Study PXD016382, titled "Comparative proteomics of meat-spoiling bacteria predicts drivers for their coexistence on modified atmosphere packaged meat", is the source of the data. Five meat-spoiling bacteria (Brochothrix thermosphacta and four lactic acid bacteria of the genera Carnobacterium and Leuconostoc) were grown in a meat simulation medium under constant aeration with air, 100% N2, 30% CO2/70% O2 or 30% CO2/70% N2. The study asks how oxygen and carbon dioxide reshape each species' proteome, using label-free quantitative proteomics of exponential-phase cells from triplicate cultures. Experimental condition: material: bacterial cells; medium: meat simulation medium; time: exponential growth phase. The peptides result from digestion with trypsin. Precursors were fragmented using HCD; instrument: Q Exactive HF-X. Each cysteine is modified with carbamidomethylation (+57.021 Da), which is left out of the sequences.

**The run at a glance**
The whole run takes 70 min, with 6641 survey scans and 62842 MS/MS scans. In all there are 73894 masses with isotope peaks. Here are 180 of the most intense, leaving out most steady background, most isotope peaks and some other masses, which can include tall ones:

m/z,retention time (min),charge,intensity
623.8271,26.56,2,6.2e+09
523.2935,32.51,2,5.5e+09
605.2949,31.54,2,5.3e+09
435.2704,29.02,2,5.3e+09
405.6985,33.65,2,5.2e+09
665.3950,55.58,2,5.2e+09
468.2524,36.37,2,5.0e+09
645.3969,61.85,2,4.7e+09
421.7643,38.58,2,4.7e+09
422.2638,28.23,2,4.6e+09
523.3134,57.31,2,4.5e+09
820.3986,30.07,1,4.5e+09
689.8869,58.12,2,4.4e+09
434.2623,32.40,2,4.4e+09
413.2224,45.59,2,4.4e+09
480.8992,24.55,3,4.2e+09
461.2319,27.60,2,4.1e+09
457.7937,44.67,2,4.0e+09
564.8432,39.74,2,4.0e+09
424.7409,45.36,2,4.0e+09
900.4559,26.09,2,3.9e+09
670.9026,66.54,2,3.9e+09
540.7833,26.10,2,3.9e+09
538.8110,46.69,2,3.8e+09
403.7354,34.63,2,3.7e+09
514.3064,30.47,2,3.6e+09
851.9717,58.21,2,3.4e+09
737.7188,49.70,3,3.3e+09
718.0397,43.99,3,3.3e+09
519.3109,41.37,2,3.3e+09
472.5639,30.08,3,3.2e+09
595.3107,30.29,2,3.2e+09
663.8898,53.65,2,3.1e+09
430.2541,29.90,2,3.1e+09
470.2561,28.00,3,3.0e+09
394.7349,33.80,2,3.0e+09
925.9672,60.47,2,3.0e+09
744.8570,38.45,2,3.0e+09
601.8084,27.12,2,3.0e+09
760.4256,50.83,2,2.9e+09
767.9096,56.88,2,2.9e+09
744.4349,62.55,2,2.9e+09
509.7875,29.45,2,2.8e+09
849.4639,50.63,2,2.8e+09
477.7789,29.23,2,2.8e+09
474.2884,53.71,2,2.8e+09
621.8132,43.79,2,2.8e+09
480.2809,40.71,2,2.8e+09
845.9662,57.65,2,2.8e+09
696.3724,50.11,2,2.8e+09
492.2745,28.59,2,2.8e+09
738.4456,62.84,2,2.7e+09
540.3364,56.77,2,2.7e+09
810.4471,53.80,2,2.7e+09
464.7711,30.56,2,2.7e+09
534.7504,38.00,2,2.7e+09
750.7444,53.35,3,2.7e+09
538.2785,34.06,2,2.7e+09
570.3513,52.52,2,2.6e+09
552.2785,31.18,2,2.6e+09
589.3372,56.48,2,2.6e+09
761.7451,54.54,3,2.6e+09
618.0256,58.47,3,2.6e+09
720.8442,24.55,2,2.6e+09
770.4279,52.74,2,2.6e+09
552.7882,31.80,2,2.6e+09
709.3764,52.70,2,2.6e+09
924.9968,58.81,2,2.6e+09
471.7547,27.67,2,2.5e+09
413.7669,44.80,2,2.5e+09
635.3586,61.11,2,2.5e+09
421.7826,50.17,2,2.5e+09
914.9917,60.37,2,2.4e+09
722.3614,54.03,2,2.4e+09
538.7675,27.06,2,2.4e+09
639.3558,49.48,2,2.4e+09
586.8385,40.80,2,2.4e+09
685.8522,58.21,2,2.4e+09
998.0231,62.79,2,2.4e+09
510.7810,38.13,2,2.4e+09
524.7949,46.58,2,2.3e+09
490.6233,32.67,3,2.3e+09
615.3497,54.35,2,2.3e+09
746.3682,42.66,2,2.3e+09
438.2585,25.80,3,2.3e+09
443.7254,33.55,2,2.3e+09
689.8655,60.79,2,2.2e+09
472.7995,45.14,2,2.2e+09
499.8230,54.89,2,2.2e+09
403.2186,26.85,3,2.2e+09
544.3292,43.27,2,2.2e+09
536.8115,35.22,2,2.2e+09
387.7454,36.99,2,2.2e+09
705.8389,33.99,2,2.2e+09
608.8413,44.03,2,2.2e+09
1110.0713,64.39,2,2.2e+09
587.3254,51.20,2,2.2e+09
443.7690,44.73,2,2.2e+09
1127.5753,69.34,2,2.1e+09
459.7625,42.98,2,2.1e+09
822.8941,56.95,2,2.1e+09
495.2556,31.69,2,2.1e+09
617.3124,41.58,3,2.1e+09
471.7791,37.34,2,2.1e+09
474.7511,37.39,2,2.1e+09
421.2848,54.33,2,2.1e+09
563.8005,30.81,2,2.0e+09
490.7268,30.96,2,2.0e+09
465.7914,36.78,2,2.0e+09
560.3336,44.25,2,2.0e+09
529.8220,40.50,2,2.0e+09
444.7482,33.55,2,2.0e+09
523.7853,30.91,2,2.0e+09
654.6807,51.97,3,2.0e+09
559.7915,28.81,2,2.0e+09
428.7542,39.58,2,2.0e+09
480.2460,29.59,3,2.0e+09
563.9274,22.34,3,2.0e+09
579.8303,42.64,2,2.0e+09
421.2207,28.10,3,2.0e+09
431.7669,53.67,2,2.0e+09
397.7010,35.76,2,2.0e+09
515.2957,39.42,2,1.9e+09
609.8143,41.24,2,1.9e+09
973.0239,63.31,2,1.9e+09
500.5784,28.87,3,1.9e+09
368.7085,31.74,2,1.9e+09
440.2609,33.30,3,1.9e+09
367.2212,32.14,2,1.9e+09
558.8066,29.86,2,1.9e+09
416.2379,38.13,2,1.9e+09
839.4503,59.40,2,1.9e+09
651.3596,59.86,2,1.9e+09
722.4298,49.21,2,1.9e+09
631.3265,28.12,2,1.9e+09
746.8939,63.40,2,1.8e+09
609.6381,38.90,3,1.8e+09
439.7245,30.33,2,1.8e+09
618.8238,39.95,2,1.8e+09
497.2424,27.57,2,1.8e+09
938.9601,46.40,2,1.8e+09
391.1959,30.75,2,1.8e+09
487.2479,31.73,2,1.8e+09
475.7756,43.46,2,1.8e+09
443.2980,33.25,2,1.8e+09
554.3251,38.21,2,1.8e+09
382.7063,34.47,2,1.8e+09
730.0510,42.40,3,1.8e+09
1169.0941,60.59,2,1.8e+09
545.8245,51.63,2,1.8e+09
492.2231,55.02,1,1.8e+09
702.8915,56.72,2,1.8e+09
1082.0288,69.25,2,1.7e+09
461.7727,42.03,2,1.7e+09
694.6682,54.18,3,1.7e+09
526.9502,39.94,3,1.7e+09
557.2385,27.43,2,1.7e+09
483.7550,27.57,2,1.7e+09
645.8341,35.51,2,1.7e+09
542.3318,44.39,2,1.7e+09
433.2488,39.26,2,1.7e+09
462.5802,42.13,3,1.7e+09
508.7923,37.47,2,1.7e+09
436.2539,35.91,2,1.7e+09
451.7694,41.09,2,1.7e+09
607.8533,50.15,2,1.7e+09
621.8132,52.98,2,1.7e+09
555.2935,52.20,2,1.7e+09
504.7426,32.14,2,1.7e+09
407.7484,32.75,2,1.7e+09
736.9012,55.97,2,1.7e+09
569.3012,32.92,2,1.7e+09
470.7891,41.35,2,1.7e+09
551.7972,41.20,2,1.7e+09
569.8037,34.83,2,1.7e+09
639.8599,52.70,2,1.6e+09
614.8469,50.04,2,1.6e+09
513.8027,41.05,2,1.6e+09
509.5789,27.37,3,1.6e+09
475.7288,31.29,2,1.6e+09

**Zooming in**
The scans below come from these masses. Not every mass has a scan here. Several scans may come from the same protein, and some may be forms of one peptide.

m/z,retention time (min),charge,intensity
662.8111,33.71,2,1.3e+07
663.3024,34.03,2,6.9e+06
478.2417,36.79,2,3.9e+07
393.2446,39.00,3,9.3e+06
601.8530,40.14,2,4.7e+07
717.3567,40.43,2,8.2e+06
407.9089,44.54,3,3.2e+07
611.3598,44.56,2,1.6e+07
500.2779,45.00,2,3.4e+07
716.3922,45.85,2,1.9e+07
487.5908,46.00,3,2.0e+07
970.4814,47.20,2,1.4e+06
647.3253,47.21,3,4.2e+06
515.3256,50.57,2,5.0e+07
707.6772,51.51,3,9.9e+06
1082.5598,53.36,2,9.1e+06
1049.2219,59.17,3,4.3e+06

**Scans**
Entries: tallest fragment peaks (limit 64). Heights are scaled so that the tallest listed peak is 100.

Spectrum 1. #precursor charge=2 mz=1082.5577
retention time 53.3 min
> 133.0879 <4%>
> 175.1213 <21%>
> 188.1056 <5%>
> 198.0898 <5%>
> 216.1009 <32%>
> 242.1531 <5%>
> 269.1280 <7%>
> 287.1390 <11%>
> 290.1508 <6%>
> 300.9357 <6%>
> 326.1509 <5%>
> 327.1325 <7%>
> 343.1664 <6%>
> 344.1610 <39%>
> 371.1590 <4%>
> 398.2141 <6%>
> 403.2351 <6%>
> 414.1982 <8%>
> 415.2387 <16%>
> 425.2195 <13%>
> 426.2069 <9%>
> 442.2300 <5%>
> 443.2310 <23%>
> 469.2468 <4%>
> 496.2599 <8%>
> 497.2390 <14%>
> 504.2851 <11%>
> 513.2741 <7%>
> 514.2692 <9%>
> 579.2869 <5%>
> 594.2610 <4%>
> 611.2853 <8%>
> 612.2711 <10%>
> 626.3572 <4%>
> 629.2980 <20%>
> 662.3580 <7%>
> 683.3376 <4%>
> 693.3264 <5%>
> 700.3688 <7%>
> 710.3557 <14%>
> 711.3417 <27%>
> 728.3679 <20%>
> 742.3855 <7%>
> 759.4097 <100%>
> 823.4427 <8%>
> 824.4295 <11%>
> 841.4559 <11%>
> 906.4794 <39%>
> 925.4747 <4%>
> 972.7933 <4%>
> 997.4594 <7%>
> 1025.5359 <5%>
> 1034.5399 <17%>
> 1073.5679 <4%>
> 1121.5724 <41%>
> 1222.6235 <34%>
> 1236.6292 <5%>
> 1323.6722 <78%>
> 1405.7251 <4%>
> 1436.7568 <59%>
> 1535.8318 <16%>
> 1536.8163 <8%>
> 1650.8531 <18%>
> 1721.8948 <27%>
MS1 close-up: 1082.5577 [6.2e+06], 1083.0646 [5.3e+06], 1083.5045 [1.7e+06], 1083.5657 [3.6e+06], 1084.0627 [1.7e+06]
ID: NTAGVADVITTSQFPGTTLDR
Estimated confidence: very high, 99%
Peak assignments:
- 175.1213: y1
- 290.1508: y2
- 403.2351: y3
- 504.2851: y4
- 662.3580: y6
- 759.4097: y7
- 906.4794: y8
- 1034.5399: y9
- 1121.5724: y10
- 1222.6235: y11
- 1323.6722: y12
- 1436.7568: y13
- 1535.8318: y14
- 1650.8531: y15
- 1721.8948: y16
- 1025.5359: y20^2+
- 216.1009: b2
- 287.1390: b3
- 344.1610: b4
- 443.2310: b5
- 514.2692: b6
- 629.2980: b7
- 728.3679: b8
- 841.4559: b9
- 1405.7251: b14
- 742.3855: y7-NH3
- 198.0898: b2-H2O
- 269.1280: b3-H2O
- 326.1509: b4-H2O
- 327.1325: b4-NH3
- 425.2195: b5-H2O
- 426.2069: b5-NH3
- 496.2599: b6-H2O
- 497.2390: b6-NH3
- 611.2853: b7-H2O
- 612.2711: b7-NH3
- 710.3557: b8-H2O
- 711.3417: b8-NH3
- 823.4427: b9-H2O
- 824.4295: b9-NH3
- 925.4747: b10-NH3
- 188.1056: a2
- 415.2387: a5
- 700.3688: a8
- 343.1664: internal GVAD

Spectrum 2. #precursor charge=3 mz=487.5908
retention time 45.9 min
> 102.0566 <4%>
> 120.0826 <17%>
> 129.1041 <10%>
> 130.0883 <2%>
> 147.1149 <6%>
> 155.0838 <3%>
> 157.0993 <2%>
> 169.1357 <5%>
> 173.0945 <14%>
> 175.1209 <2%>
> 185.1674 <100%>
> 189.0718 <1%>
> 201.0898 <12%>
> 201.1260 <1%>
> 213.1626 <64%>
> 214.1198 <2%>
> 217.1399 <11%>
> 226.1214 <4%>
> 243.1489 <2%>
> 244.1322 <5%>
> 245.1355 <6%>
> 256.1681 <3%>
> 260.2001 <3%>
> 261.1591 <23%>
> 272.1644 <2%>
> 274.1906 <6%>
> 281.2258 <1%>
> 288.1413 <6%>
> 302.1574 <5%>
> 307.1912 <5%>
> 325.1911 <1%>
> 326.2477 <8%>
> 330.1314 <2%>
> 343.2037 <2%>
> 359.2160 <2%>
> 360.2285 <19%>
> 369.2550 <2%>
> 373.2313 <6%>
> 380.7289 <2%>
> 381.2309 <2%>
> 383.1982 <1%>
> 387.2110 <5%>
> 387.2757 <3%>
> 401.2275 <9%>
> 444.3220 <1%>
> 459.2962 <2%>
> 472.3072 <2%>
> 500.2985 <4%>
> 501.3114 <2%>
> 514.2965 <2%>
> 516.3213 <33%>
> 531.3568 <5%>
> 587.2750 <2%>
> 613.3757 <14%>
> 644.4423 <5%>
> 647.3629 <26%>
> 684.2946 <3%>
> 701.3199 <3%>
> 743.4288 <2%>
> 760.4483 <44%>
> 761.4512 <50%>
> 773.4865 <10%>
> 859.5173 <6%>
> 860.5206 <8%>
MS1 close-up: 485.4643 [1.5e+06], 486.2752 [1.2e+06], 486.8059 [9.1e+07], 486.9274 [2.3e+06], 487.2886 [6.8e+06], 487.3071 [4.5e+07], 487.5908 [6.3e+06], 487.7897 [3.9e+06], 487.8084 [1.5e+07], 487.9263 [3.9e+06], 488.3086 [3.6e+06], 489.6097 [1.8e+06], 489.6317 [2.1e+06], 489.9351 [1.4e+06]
ID: KDEVDNFPELVR
Estimated confidence: very high, 98%
Peak assignments:
- 175.1209: y1
- 274.1906: y2
- 387.2757: y3
- 516.3213: y4
- 613.3757: y5
- 307.1912: y5^2+
- 760.4483: y6
- 380.7289: y6^2+
- 244.1322: b2
- 587.2750: b5
- 701.3199: b6
- 226.1214: b2-H2O
- 684.2946: b6-NH3
- 102.0566: imm(E)
- 120.0826: imm(F)
Likely also present: IVIMGVVNK/2 at m/z 486.81, with y1 147.1149, b2 213.1626, y2 261.1591, b3 326.2477, y3 360.2285, y4 459.2962, y6 647.3629, y8 859.5173

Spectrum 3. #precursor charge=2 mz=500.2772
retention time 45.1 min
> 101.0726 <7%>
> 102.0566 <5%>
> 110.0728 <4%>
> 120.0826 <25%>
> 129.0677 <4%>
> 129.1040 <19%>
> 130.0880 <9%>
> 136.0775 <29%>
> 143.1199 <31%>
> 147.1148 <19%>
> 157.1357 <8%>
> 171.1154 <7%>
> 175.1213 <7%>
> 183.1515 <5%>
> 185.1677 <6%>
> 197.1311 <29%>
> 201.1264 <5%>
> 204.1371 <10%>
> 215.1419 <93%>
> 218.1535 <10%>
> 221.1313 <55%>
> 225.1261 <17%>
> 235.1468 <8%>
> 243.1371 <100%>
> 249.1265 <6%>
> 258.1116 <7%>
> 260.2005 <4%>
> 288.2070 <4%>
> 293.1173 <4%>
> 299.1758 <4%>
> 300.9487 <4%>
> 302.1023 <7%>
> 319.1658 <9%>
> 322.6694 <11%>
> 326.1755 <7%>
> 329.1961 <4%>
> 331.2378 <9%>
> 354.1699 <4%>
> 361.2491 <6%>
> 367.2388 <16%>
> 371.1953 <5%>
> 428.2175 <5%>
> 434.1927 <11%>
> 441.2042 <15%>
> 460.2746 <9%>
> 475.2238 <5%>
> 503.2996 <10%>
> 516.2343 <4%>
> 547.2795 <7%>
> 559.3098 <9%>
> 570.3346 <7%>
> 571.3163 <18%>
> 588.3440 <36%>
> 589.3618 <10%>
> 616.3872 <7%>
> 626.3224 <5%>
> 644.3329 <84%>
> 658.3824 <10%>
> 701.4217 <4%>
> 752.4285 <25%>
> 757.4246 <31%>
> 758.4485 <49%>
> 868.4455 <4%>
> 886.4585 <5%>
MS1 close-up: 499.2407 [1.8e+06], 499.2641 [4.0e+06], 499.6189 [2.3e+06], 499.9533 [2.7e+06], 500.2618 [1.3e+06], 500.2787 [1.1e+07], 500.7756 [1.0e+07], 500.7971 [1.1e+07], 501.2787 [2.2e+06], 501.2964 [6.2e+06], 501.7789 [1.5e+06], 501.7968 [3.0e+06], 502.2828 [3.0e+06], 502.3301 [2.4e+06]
ID: IEIPLDDGK
Estimated confidence: very high, 99%
Peak assignments:
- 147.1148: y1
- 204.1371: y2
- 319.1658: y3
- 434.1927: y4
- 547.2795: y5
- 644.3329: y6
- 322.6694: y6^2+
- 757.4246: y7
- 886.4585: y8
- 243.1371: b2
- 129.1040: y1-H2O
- 130.0880: y1-NH3
- 626.3224: y6-H2O
- 868.4455: y8-H2O
- 225.1261: b2-H2O
- 215.1419: a2
- 326.1755: internal PLD
- 441.2042: internal PLDD
- 102.0566: imm(E)

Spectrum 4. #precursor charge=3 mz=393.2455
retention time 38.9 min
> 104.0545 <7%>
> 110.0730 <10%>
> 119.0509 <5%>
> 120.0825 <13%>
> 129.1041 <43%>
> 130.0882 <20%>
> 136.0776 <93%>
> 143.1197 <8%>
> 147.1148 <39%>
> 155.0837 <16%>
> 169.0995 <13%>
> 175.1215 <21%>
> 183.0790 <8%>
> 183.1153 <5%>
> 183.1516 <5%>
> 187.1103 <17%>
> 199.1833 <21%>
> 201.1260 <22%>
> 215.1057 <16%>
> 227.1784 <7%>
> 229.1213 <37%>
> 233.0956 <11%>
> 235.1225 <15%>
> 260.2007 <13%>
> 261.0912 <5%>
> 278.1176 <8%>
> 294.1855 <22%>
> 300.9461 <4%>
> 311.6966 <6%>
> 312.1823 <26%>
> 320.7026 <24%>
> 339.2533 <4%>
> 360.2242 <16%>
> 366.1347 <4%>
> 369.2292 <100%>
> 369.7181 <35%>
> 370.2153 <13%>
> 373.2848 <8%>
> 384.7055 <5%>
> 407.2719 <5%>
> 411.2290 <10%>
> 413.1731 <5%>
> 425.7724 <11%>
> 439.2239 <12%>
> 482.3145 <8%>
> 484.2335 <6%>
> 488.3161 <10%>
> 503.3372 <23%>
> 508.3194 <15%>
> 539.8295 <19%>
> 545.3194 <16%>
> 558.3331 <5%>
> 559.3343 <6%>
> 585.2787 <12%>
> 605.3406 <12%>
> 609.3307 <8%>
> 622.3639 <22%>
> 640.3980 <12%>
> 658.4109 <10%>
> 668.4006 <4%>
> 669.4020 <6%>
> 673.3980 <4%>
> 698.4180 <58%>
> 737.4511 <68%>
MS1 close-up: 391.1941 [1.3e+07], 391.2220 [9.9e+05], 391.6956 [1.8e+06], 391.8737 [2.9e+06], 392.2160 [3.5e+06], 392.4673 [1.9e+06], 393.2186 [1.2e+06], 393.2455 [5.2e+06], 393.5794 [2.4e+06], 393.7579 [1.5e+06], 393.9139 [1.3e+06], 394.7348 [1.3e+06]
ID: VDLLPHSLKR
Estimated confidence: very high, 99%
Peak assignments:
- 175.1215: y1
- 503.3372: y4
- 640.3980: y5
- 320.7026: y5^2+
- 737.4511: y6
- 369.2292: y6^2+
- 425.7724: y7^2+
- 482.3145: y8^2+
- 539.8295: y9^2+
- 215.1057: b2
- 311.6966: y5-H2O^2+
- 360.2242: y6-H2O^2+
- 187.1103: a2
- 110.0730: imm(H)

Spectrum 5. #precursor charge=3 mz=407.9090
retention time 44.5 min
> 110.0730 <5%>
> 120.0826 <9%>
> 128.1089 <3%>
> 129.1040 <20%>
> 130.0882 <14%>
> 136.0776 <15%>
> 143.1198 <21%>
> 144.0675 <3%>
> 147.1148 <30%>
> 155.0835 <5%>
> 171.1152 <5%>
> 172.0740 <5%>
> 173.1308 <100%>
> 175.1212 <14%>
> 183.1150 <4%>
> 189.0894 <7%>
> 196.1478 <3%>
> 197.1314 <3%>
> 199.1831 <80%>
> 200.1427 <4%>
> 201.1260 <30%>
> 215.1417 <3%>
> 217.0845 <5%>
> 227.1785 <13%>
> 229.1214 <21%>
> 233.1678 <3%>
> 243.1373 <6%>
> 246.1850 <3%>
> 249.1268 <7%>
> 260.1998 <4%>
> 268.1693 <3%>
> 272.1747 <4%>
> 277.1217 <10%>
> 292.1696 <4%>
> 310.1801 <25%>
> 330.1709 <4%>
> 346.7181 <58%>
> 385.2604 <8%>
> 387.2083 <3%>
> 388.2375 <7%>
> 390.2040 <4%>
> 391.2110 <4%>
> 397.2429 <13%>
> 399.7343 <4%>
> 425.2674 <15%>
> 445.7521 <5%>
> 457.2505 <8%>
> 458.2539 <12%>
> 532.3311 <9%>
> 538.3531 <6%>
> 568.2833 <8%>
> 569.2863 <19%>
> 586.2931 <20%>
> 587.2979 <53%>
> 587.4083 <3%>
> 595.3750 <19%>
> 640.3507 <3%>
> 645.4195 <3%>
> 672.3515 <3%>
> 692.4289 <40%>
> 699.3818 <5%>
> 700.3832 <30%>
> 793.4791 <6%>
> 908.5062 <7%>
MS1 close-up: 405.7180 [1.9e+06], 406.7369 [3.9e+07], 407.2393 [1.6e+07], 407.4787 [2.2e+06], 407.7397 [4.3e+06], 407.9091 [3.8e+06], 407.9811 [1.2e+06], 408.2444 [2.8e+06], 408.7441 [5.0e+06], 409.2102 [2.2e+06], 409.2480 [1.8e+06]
ID: SLIDTPGIIHR
Estimated confidence: very high, 99%
Peak assignments:
- 175.1212: y1
- 425.2674: y3
- 538.3531: y4
- 595.3750: y5
- 692.4289: y6
- 346.7181: y6^2+
- 793.4791: y7
- 397.2429: y7^2+
- 908.5062: y8
- 201.1260: b2
- 388.2375: y7-H2O^2+
- 445.7521: y8-H2O^2+
- 183.1150: b2-H2O
- 173.1308: a2
- 268.1693: internal PGI
- 330.1709: internal IDT
- 110.0730: imm(H)

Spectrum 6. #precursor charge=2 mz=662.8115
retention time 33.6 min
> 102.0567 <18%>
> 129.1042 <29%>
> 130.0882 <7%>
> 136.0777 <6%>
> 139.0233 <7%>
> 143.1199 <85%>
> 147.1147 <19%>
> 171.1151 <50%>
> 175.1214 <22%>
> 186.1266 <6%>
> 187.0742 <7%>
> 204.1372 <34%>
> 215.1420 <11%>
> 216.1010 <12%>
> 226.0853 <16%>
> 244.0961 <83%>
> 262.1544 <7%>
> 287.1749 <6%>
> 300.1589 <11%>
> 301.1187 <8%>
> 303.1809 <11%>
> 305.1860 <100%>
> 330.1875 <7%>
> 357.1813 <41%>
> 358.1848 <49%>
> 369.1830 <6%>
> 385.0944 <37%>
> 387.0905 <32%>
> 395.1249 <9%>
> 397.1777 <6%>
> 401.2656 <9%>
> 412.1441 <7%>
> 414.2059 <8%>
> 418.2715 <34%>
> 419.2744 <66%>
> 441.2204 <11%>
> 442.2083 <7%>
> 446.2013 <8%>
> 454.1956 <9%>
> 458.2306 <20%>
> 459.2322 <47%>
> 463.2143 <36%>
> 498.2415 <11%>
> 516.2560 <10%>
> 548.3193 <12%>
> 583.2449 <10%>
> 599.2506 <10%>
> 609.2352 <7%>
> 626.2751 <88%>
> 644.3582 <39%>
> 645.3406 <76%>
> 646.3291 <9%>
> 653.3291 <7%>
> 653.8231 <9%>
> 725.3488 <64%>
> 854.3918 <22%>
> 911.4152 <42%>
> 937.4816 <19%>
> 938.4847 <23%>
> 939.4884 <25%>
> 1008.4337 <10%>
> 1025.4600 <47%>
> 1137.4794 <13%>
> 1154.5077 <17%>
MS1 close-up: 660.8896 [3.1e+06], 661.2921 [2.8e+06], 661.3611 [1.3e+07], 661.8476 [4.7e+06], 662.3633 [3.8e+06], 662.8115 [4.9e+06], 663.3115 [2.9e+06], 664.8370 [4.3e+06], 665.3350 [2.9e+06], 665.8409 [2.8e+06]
ID: GLENGEVYCQR
Estimated confidence: very high, 99%
Peak assignments:
- 175.1214: y1
- 303.1809: y2
- 463.2143: y3
- 626.2751: y4
- 725.3488: y5
- 854.3918: y6
- 911.4152: y7
- 1025.4600: y8
- 1154.5077: y9
- 171.1151: b2
- 300.1589: b3
- 414.2059: b4
- 1008.4337: y8-NH3
- 1137.4794: y9-NH3
- 397.1777: b4-NH3
- 454.1956: b5-NH3
- 583.2449: b6-NH3
- 143.1199: a2
- 301.1187: internal ENG
- 357.1813: internal LEN
- 102.0567: imm(E)
- 136.0777: imm(Y)

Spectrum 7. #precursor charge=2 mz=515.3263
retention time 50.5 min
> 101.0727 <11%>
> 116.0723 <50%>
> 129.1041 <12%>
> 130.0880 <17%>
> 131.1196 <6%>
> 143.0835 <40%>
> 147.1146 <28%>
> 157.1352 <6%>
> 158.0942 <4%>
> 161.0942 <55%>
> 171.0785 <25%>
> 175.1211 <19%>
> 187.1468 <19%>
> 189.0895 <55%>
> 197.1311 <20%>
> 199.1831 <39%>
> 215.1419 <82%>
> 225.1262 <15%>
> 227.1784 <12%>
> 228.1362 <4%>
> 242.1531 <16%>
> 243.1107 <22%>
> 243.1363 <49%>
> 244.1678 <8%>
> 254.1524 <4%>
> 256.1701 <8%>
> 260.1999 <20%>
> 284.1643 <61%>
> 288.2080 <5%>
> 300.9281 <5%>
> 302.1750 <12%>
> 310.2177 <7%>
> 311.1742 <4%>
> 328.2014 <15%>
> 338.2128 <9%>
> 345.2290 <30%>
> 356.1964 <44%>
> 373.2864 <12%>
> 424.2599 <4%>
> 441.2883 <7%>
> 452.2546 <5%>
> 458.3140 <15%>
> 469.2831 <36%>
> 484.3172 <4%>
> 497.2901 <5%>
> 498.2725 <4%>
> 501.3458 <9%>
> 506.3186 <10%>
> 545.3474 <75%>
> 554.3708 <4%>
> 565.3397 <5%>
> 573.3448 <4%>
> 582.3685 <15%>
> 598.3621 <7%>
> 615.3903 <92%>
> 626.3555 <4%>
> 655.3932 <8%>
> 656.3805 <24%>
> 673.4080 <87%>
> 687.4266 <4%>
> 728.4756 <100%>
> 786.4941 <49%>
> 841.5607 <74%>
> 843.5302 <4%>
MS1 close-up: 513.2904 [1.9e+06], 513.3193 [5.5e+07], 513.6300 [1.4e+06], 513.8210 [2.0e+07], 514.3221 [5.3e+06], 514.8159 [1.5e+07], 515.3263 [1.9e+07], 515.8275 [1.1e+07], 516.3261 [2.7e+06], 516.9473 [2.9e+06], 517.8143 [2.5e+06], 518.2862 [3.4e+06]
ID: STLINQIIK
Estimated confidence: very high, 99%
Peak assignments:
- 147.1146: y1
- 260.1999: y2
- 373.2864: y3
- 501.3458: y4
- 615.3903: y5
- 728.4756: y6
- 841.5607: y7
- 189.0895: b2
- 302.1750: b3
- 129.1041: y1-H2O
- 130.0880: y1-NH3
- 484.3172: y4-NH3
- 598.3621: y5-NH3
- 171.0785: b2-H2O
- 284.1643: b3-H2O
- 161.0942: a2
- 506.3186: prec-H2O^2+
- 356.1964: internal INQ
- 469.2831: internal LINQ
- 101.0727: imm(Q)

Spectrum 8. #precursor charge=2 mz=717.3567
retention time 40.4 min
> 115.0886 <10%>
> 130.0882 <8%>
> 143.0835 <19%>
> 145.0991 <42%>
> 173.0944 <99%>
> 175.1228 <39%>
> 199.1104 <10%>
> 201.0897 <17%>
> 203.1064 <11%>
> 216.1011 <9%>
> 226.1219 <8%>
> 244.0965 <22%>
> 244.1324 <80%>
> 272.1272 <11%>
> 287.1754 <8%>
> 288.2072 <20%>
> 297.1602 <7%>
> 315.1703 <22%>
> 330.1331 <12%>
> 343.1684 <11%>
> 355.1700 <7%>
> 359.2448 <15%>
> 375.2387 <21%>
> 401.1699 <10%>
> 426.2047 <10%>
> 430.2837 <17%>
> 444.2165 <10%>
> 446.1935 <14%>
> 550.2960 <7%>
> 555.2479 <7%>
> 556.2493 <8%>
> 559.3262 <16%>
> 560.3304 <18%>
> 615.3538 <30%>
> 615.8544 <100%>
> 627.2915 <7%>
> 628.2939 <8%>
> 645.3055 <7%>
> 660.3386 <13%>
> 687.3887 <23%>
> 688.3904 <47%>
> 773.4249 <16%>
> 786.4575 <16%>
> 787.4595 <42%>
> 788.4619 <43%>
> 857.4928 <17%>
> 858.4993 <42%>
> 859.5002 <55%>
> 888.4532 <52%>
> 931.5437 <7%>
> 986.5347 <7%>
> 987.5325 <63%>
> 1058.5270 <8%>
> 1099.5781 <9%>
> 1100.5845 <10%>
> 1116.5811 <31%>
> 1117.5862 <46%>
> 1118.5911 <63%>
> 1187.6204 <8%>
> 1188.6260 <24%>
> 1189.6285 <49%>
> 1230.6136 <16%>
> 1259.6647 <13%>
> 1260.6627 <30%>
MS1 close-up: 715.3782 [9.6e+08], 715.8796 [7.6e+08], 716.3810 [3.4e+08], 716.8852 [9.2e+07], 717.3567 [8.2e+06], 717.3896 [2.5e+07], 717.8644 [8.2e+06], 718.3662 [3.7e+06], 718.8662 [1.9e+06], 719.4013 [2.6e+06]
ID: TTNEVDLNEEIR selected as M+1
Estimated confidence: high, 90%
Peak assignments:
- 175.1228: y1
- 288.2072: y2
- 660.3386: y5
- 773.4249: y6
- 888.4532: y7
- 1230.6136: y10
- 203.1064: b2
- 446.1935: b4

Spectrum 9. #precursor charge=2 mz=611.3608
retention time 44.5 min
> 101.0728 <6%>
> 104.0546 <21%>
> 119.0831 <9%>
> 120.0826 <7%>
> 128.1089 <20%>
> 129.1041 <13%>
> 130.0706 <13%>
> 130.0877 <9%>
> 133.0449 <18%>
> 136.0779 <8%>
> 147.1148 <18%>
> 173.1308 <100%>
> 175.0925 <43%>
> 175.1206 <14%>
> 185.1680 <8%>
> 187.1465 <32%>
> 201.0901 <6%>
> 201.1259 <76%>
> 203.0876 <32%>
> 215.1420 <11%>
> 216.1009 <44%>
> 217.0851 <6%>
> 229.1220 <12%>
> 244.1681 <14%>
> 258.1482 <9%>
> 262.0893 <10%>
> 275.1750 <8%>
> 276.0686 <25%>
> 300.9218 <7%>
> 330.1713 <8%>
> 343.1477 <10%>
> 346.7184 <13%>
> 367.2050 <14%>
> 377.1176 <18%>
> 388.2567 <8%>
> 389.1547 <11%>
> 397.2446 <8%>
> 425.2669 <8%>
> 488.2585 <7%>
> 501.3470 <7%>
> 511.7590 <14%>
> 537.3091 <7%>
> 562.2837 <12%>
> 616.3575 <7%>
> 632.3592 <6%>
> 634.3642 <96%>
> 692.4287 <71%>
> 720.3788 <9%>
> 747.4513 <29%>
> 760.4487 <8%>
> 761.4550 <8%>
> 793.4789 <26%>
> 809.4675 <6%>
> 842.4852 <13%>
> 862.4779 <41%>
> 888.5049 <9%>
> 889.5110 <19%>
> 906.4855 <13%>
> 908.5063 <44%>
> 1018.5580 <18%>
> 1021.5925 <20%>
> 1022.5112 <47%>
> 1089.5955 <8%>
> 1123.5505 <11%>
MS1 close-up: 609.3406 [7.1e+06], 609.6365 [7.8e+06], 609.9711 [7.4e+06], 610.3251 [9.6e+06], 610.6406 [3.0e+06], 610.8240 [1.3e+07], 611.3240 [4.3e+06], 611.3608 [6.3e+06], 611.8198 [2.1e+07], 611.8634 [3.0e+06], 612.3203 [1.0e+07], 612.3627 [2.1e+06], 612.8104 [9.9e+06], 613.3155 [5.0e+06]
The same neutral mass as scan 5, at another charge and at about the same time. Recurring here: scan 5's b2, y1, y3, y6, y6^2+, y7, y7^2+ and y8.
ID: SLIDTPGIIHR
Estimated confidence: very high, 99%
Peak assignments:
- 175.1206: y1
- 425.2669: y3
- 692.4287: y6
- 346.7184: y6^2+
- 793.4789: y7
- 397.2446: y7^2+
- 908.5063: y8
- 1021.5925: y9
- 201.1259: b2
- 173.1308: a2
- 330.1713: internal IDT
Likely also present: MAEGAMQLIQK/2 at m/z 610.32, with y1 147.1148, b2 203.0876, y2 275.1750, b4 389.1547, y4 501.3470, y6 760.4487, y8 888.5049

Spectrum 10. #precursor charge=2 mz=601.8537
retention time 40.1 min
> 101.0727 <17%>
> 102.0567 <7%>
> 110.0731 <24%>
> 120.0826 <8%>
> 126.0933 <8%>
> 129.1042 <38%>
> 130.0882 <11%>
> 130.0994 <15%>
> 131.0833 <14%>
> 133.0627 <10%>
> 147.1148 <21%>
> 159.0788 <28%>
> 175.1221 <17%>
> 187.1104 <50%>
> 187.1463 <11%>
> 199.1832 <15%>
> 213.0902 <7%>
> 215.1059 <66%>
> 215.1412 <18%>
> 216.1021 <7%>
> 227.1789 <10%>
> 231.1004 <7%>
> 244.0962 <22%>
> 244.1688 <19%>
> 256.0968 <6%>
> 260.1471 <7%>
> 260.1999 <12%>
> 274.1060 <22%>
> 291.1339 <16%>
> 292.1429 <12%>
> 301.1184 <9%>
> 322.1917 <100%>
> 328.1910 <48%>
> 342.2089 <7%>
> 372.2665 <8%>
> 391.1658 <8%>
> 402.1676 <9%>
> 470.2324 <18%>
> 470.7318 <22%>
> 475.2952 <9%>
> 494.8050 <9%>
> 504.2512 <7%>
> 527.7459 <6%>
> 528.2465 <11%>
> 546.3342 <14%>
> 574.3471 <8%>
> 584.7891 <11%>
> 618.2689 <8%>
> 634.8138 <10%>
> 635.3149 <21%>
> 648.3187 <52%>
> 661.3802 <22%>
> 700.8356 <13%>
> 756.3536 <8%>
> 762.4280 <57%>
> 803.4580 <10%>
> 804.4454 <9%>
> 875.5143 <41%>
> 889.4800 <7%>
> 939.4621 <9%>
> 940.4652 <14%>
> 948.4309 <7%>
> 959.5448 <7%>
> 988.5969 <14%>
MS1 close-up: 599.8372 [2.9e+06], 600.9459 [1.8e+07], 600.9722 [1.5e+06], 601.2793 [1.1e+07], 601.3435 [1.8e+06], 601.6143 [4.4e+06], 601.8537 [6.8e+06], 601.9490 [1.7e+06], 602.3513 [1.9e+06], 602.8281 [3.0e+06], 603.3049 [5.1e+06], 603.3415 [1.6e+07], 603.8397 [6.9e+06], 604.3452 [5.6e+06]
ID: DVILTSAMKPK
Estimated confidence: very high, 99%
Peak assignments:
- 147.1148: y1
- 244.1688: y2
- 372.2665: y3
- 574.3471: y5
- 661.3802: y6
- 762.4280: y7
- 875.5143: y8
- 988.5969: y9
- 494.8050: y9^2+
- 215.1059: b2
- 328.1910: b3
- 959.5448: b9
- 129.1042: y1-H2O
- 130.0882: y1-NH3
- 322.1917: y6-H2O^2+
- 187.1104: a2

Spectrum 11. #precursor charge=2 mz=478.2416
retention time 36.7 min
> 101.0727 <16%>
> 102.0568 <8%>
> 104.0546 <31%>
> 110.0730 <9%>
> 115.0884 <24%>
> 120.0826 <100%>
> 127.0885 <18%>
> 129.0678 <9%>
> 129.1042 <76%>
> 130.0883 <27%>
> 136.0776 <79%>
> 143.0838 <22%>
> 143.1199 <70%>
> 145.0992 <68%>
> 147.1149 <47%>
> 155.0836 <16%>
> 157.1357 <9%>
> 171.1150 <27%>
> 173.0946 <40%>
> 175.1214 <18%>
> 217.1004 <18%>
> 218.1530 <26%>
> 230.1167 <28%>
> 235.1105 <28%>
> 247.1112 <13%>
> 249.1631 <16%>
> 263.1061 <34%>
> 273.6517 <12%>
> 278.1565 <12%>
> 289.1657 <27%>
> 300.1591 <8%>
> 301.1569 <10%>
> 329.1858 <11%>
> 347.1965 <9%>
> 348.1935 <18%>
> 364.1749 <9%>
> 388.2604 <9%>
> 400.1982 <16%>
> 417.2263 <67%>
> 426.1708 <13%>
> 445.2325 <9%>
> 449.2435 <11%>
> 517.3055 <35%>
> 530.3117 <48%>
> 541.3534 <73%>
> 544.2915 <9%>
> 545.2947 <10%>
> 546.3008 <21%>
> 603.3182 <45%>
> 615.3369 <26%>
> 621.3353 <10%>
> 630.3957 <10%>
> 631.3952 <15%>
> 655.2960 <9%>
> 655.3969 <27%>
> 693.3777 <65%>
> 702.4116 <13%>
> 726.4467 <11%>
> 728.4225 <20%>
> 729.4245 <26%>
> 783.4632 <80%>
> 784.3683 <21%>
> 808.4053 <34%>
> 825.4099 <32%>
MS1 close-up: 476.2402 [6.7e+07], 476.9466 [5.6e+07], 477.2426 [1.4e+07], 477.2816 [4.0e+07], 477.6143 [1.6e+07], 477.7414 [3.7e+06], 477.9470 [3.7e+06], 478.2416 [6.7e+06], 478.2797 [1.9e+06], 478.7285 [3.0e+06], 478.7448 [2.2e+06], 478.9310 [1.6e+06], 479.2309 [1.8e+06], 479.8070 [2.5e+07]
ID: FDYIQGGR
Estimated confidence: very high, 99%
Peak assignments:
- 175.1214: y1
- 289.1657: y3
- 417.2263: y4
- 530.3117: y5
- 693.3777: y6
- 347.1965: y6^2+
- 808.4053: y7
- 263.1061: b2
- 426.1708: b3
- 400.1982: y4-NH3
- 235.1105: a2
- 101.0727: imm(Q)
- 120.0826: imm(F)
- 136.0776: imm(Y)

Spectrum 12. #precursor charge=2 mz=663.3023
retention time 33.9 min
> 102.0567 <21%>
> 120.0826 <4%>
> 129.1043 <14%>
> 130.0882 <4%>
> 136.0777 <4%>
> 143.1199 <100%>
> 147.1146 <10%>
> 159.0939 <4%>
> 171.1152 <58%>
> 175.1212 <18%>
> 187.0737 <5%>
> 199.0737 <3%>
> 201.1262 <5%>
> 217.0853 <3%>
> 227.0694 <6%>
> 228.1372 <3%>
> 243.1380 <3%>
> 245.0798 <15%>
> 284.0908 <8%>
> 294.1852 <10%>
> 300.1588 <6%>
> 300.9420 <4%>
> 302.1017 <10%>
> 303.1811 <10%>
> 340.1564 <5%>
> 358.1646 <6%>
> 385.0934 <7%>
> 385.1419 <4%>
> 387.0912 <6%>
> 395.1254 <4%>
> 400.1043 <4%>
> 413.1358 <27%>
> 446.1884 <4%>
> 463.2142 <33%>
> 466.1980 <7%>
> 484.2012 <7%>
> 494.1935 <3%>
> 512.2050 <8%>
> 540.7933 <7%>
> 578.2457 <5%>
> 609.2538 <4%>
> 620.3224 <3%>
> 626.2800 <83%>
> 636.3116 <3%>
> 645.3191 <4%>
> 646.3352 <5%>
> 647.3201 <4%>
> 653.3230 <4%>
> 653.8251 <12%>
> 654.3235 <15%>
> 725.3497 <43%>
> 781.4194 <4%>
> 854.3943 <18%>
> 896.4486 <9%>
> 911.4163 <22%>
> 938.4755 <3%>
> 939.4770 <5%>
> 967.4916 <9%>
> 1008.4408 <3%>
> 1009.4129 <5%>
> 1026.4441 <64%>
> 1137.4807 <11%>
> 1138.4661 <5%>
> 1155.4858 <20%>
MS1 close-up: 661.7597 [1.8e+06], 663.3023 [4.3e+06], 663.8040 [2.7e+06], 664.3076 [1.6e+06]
Compared with scan 6, this peptide measures about 0.98 Da heavier. Shared peaks include that scan's b3, y1, y2, y3, y4, y5, y6 and y7. Moved by the same mass: that scan's y8 to 1026.4441, y9 to 1155.4858.
ID: GLEN(+0.98)GEVYCQR
Estimated confidence: very high, 99%
Peak assignments:
- 175.1212: y1
- 303.1811: y2
- 463.2142: y3
- 626.2800: y4
- 725.3497: y5
- 854.3943: y6
- 911.4163: y7
- 1026.4441: y8
- 1155.4858: y9
- 578.2457: y9^2+
- 171.1152: b2
- 300.1588: b3
- 446.1884: y3-NH3
- 609.2538: y4-NH3
- 1008.4408: y8-H2O
- 1009.4129: y8-NH3
- 1137.4807: y9-H2O
- 1138.4661: y9-NH3
- 143.1199: a2
- 187.0737: internal GE
- 217.0853: internal EN(+0.98)-CO
- 227.0694: internal EN(+0.98)-H2O
- 243.1380: internal LE
- 245.0798: internal EN(+0.98)
- 284.0908: internal EN(+0.98)G-H2O
- 302.1017: internal EN(+0.98)G
- 340.1564: internal LEN(+0.98)-H2O
- 358.1646: internal LEN(+0.98)
- 102.0567: imm(E)
- 136.0777: imm(Y)

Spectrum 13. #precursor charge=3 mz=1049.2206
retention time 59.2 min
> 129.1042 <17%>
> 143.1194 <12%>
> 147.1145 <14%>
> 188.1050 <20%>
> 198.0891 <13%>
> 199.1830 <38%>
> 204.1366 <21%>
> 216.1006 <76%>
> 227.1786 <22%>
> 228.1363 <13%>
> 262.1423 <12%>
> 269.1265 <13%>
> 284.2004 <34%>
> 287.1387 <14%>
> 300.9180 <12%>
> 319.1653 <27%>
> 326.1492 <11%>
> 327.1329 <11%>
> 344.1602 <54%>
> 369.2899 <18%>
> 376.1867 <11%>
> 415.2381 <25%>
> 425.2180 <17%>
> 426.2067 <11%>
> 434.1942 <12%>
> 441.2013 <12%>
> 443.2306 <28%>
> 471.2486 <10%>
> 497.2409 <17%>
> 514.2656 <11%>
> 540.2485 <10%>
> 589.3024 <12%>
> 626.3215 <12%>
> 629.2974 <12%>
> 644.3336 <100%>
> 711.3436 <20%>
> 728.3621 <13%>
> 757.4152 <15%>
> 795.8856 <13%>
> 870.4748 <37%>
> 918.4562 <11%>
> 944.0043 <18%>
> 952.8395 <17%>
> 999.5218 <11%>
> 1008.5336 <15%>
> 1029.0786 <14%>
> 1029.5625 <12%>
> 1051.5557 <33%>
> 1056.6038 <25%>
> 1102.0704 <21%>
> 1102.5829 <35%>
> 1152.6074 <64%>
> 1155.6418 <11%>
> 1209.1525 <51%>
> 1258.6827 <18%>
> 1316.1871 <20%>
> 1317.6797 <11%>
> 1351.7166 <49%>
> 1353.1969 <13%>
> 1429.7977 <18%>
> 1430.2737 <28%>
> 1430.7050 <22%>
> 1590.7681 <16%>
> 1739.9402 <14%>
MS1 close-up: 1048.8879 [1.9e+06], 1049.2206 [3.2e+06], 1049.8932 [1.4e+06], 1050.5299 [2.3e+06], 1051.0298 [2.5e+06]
ID: NTAGVADVITTSQFPGTTLDRIEIPLDDGK selected as M+1
Estimated confidence: very high, 99%
Peak assignments:
- 147.1145: y1
- 204.1366: y2
- 319.1653: y3
- 434.1942: y4
- 644.3336: y6
- 757.4152: y7
- 1155.6418: y10
- 1739.9402: y16
- 870.4748: y16^2+
- 944.0043: y17^2+
- 1051.5557: y19^2+
- 1102.0704: y20^2+
- 1152.6074: y21^2+
- 1209.1525: y22^2+
- 1258.6827: y23^2+
- 1316.1871: y24^2+
- 1351.7166: y25^2+
- 216.1006: b2
- 287.1387: b3
- 344.1602: b4
- 443.2306: b5
- 514.2656: b6
- 629.2974: b7
- 728.3621: b8
- 129.1042: y1-H2O
- 626.3215: y6-H2O
- 999.5218: y18-NH3^2+
- 198.0891: b2-H2O
- 269.1265: b3-H2O
- 326.1492: b4-H2O
- 327.1329: b4-NH3
- 425.2180: b5-H2O
- 426.2067: b5-NH3
- 497.2409: b6-NH3
- 711.3436: b8-NH3
- 188.1050: a2
- 415.2381: a5
- 228.1363: internal AGV
- 441.2013: internal PLDD

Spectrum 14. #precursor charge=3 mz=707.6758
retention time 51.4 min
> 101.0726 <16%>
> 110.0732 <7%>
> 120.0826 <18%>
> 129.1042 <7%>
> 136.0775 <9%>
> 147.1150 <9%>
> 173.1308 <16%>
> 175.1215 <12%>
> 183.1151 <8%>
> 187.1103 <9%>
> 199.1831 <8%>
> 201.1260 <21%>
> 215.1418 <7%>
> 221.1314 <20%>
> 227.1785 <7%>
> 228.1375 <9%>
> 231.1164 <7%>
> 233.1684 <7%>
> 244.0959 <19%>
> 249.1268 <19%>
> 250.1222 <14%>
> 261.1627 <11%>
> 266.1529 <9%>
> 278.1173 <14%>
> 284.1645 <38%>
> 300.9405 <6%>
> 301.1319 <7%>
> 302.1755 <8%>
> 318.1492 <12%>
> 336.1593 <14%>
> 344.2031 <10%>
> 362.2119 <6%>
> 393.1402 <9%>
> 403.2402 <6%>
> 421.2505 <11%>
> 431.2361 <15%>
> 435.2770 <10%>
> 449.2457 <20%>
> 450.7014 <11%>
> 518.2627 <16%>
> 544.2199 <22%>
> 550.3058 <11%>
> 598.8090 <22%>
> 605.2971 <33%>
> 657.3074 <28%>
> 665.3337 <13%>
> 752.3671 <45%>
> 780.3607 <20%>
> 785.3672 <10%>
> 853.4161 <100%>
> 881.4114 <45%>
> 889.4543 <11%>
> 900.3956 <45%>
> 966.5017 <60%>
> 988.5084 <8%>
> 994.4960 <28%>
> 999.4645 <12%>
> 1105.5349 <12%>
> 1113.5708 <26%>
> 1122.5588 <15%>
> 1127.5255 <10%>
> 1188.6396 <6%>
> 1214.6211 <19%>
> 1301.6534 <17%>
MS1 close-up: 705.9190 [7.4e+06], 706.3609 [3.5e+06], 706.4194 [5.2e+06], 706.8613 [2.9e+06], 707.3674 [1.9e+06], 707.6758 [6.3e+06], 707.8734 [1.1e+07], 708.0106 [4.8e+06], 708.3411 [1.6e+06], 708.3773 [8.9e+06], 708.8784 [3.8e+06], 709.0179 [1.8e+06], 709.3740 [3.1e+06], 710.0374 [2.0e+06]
ID: HYNEIQDVQLTDDDFLR
Estimated confidence: very high, 99%
Peak assignments:
- 175.1215: y1
- 435.2770: y3
- 550.3058: y4
- 665.3337: y5
- 780.3607: y6
- 881.4114: y7
- 994.4960: y8
- 1122.5588: y9
- 301.1319: b2
- 544.2199: b4
- 657.3074: b5
- 785.3672: b6
- 900.3956: b7
- 450.7014: b7^2+
- 999.4645: b8
- 1127.5255: b9
- 1105.5349: y9-NH3
- 101.0726: imm(Q)
- 110.0732: imm(H)
- 120.0826: imm(F)
- 136.0775: imm(Y)

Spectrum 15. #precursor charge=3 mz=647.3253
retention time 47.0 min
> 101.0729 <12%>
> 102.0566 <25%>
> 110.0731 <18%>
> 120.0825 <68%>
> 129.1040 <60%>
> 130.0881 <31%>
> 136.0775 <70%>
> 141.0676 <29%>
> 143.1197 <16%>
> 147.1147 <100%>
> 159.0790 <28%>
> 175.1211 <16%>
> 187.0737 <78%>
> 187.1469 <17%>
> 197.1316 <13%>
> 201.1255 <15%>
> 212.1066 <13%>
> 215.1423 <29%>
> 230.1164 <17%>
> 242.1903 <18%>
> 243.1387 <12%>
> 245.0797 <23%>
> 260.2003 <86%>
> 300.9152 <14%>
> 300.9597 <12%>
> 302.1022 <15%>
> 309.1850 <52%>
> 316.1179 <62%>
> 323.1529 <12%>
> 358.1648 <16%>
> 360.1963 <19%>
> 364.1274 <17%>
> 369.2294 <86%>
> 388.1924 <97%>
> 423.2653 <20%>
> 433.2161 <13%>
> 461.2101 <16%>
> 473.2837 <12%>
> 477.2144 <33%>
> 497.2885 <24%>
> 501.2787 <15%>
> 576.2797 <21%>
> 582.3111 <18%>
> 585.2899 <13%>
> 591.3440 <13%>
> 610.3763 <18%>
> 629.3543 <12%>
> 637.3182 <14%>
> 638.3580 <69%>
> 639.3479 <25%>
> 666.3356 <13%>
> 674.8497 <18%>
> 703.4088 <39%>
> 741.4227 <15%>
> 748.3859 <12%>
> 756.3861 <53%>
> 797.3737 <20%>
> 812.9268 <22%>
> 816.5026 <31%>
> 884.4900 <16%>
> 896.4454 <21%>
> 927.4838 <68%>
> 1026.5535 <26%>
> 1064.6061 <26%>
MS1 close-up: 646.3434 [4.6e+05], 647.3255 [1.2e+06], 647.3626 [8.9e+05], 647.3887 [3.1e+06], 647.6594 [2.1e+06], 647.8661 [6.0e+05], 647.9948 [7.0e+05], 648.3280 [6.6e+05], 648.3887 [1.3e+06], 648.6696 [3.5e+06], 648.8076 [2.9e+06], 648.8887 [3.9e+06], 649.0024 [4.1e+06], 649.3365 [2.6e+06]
ID: ADELYANHVGEMLQPPR
Estimated confidence: very high, 99%
Peak assignments:
- 175.1211: y1
- 369.2294: y3
- 497.2885: y4
- 610.3763: y5
- 741.4227: y6
- 927.4838: y8
- 1026.5535: y9
- 582.3111: y10^2+
- 674.8497: y12^2+
- 756.3861: y13^2+
- 812.9268: y14^2+
- 187.0737: b2
- 316.1179: b3
- 666.3356: y12-NH3^2+
- 159.0790: a2
- 323.1529: internal ANH
- 358.1648: internal DEL
- 101.0729: imm(Q)
- 102.0566: imm(E)
- 110.0731: imm(H)
- 136.0775: imm(Y)

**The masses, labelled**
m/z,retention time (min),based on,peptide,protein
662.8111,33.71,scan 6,GLENGEVYCQR,yqeH
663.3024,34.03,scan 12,GLEN(+0.98)GEVYCQR,yqeH
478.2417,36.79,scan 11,FDYIQGGR,yqeH
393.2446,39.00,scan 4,VDLLPHSLKR,yqeH
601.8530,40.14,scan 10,DVILTSAMKPK,yqeH
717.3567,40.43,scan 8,TTNEVDLNEEIR selected as M+1,yqeH
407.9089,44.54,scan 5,SLIDTPGIIHR,yqeH
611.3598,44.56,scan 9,SLIDTPGIIHR,yqeH
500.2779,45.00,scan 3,IEIPLDDGK,yqeH
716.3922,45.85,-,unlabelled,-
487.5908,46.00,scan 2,KDEVDNFPELVR,yqeH
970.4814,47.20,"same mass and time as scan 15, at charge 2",ADELYANHVGEMLQPPR,yqeH
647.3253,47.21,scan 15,ADELYANHVGEMLQPPR,yqeH
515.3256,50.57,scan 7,STLINQIIK,yqeH
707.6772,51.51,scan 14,HYNEIQDVQLTDDDFLR,yqeH
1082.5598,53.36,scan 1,NTAGVADVITTSQFPGTTLDR,yqeH
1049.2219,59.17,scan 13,NTAGVADVITTSQFPGTTLDRIEIPLDDGK selected as M+1,yqeH

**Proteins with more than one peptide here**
- Scans 1, 2, 3, 4, 5, 6, 7, 8, 9, 10, 11, 12, 13, 14 and 15: 13 peptides of Ribosome biogenesis GTPase YqeH (yqeH, A0AAW9JXT8). These scans cover residues 2-13, 40-50, 56-72, 117-126, 146-156, 185-234, 276-283 and 304-332 of its 377 residues.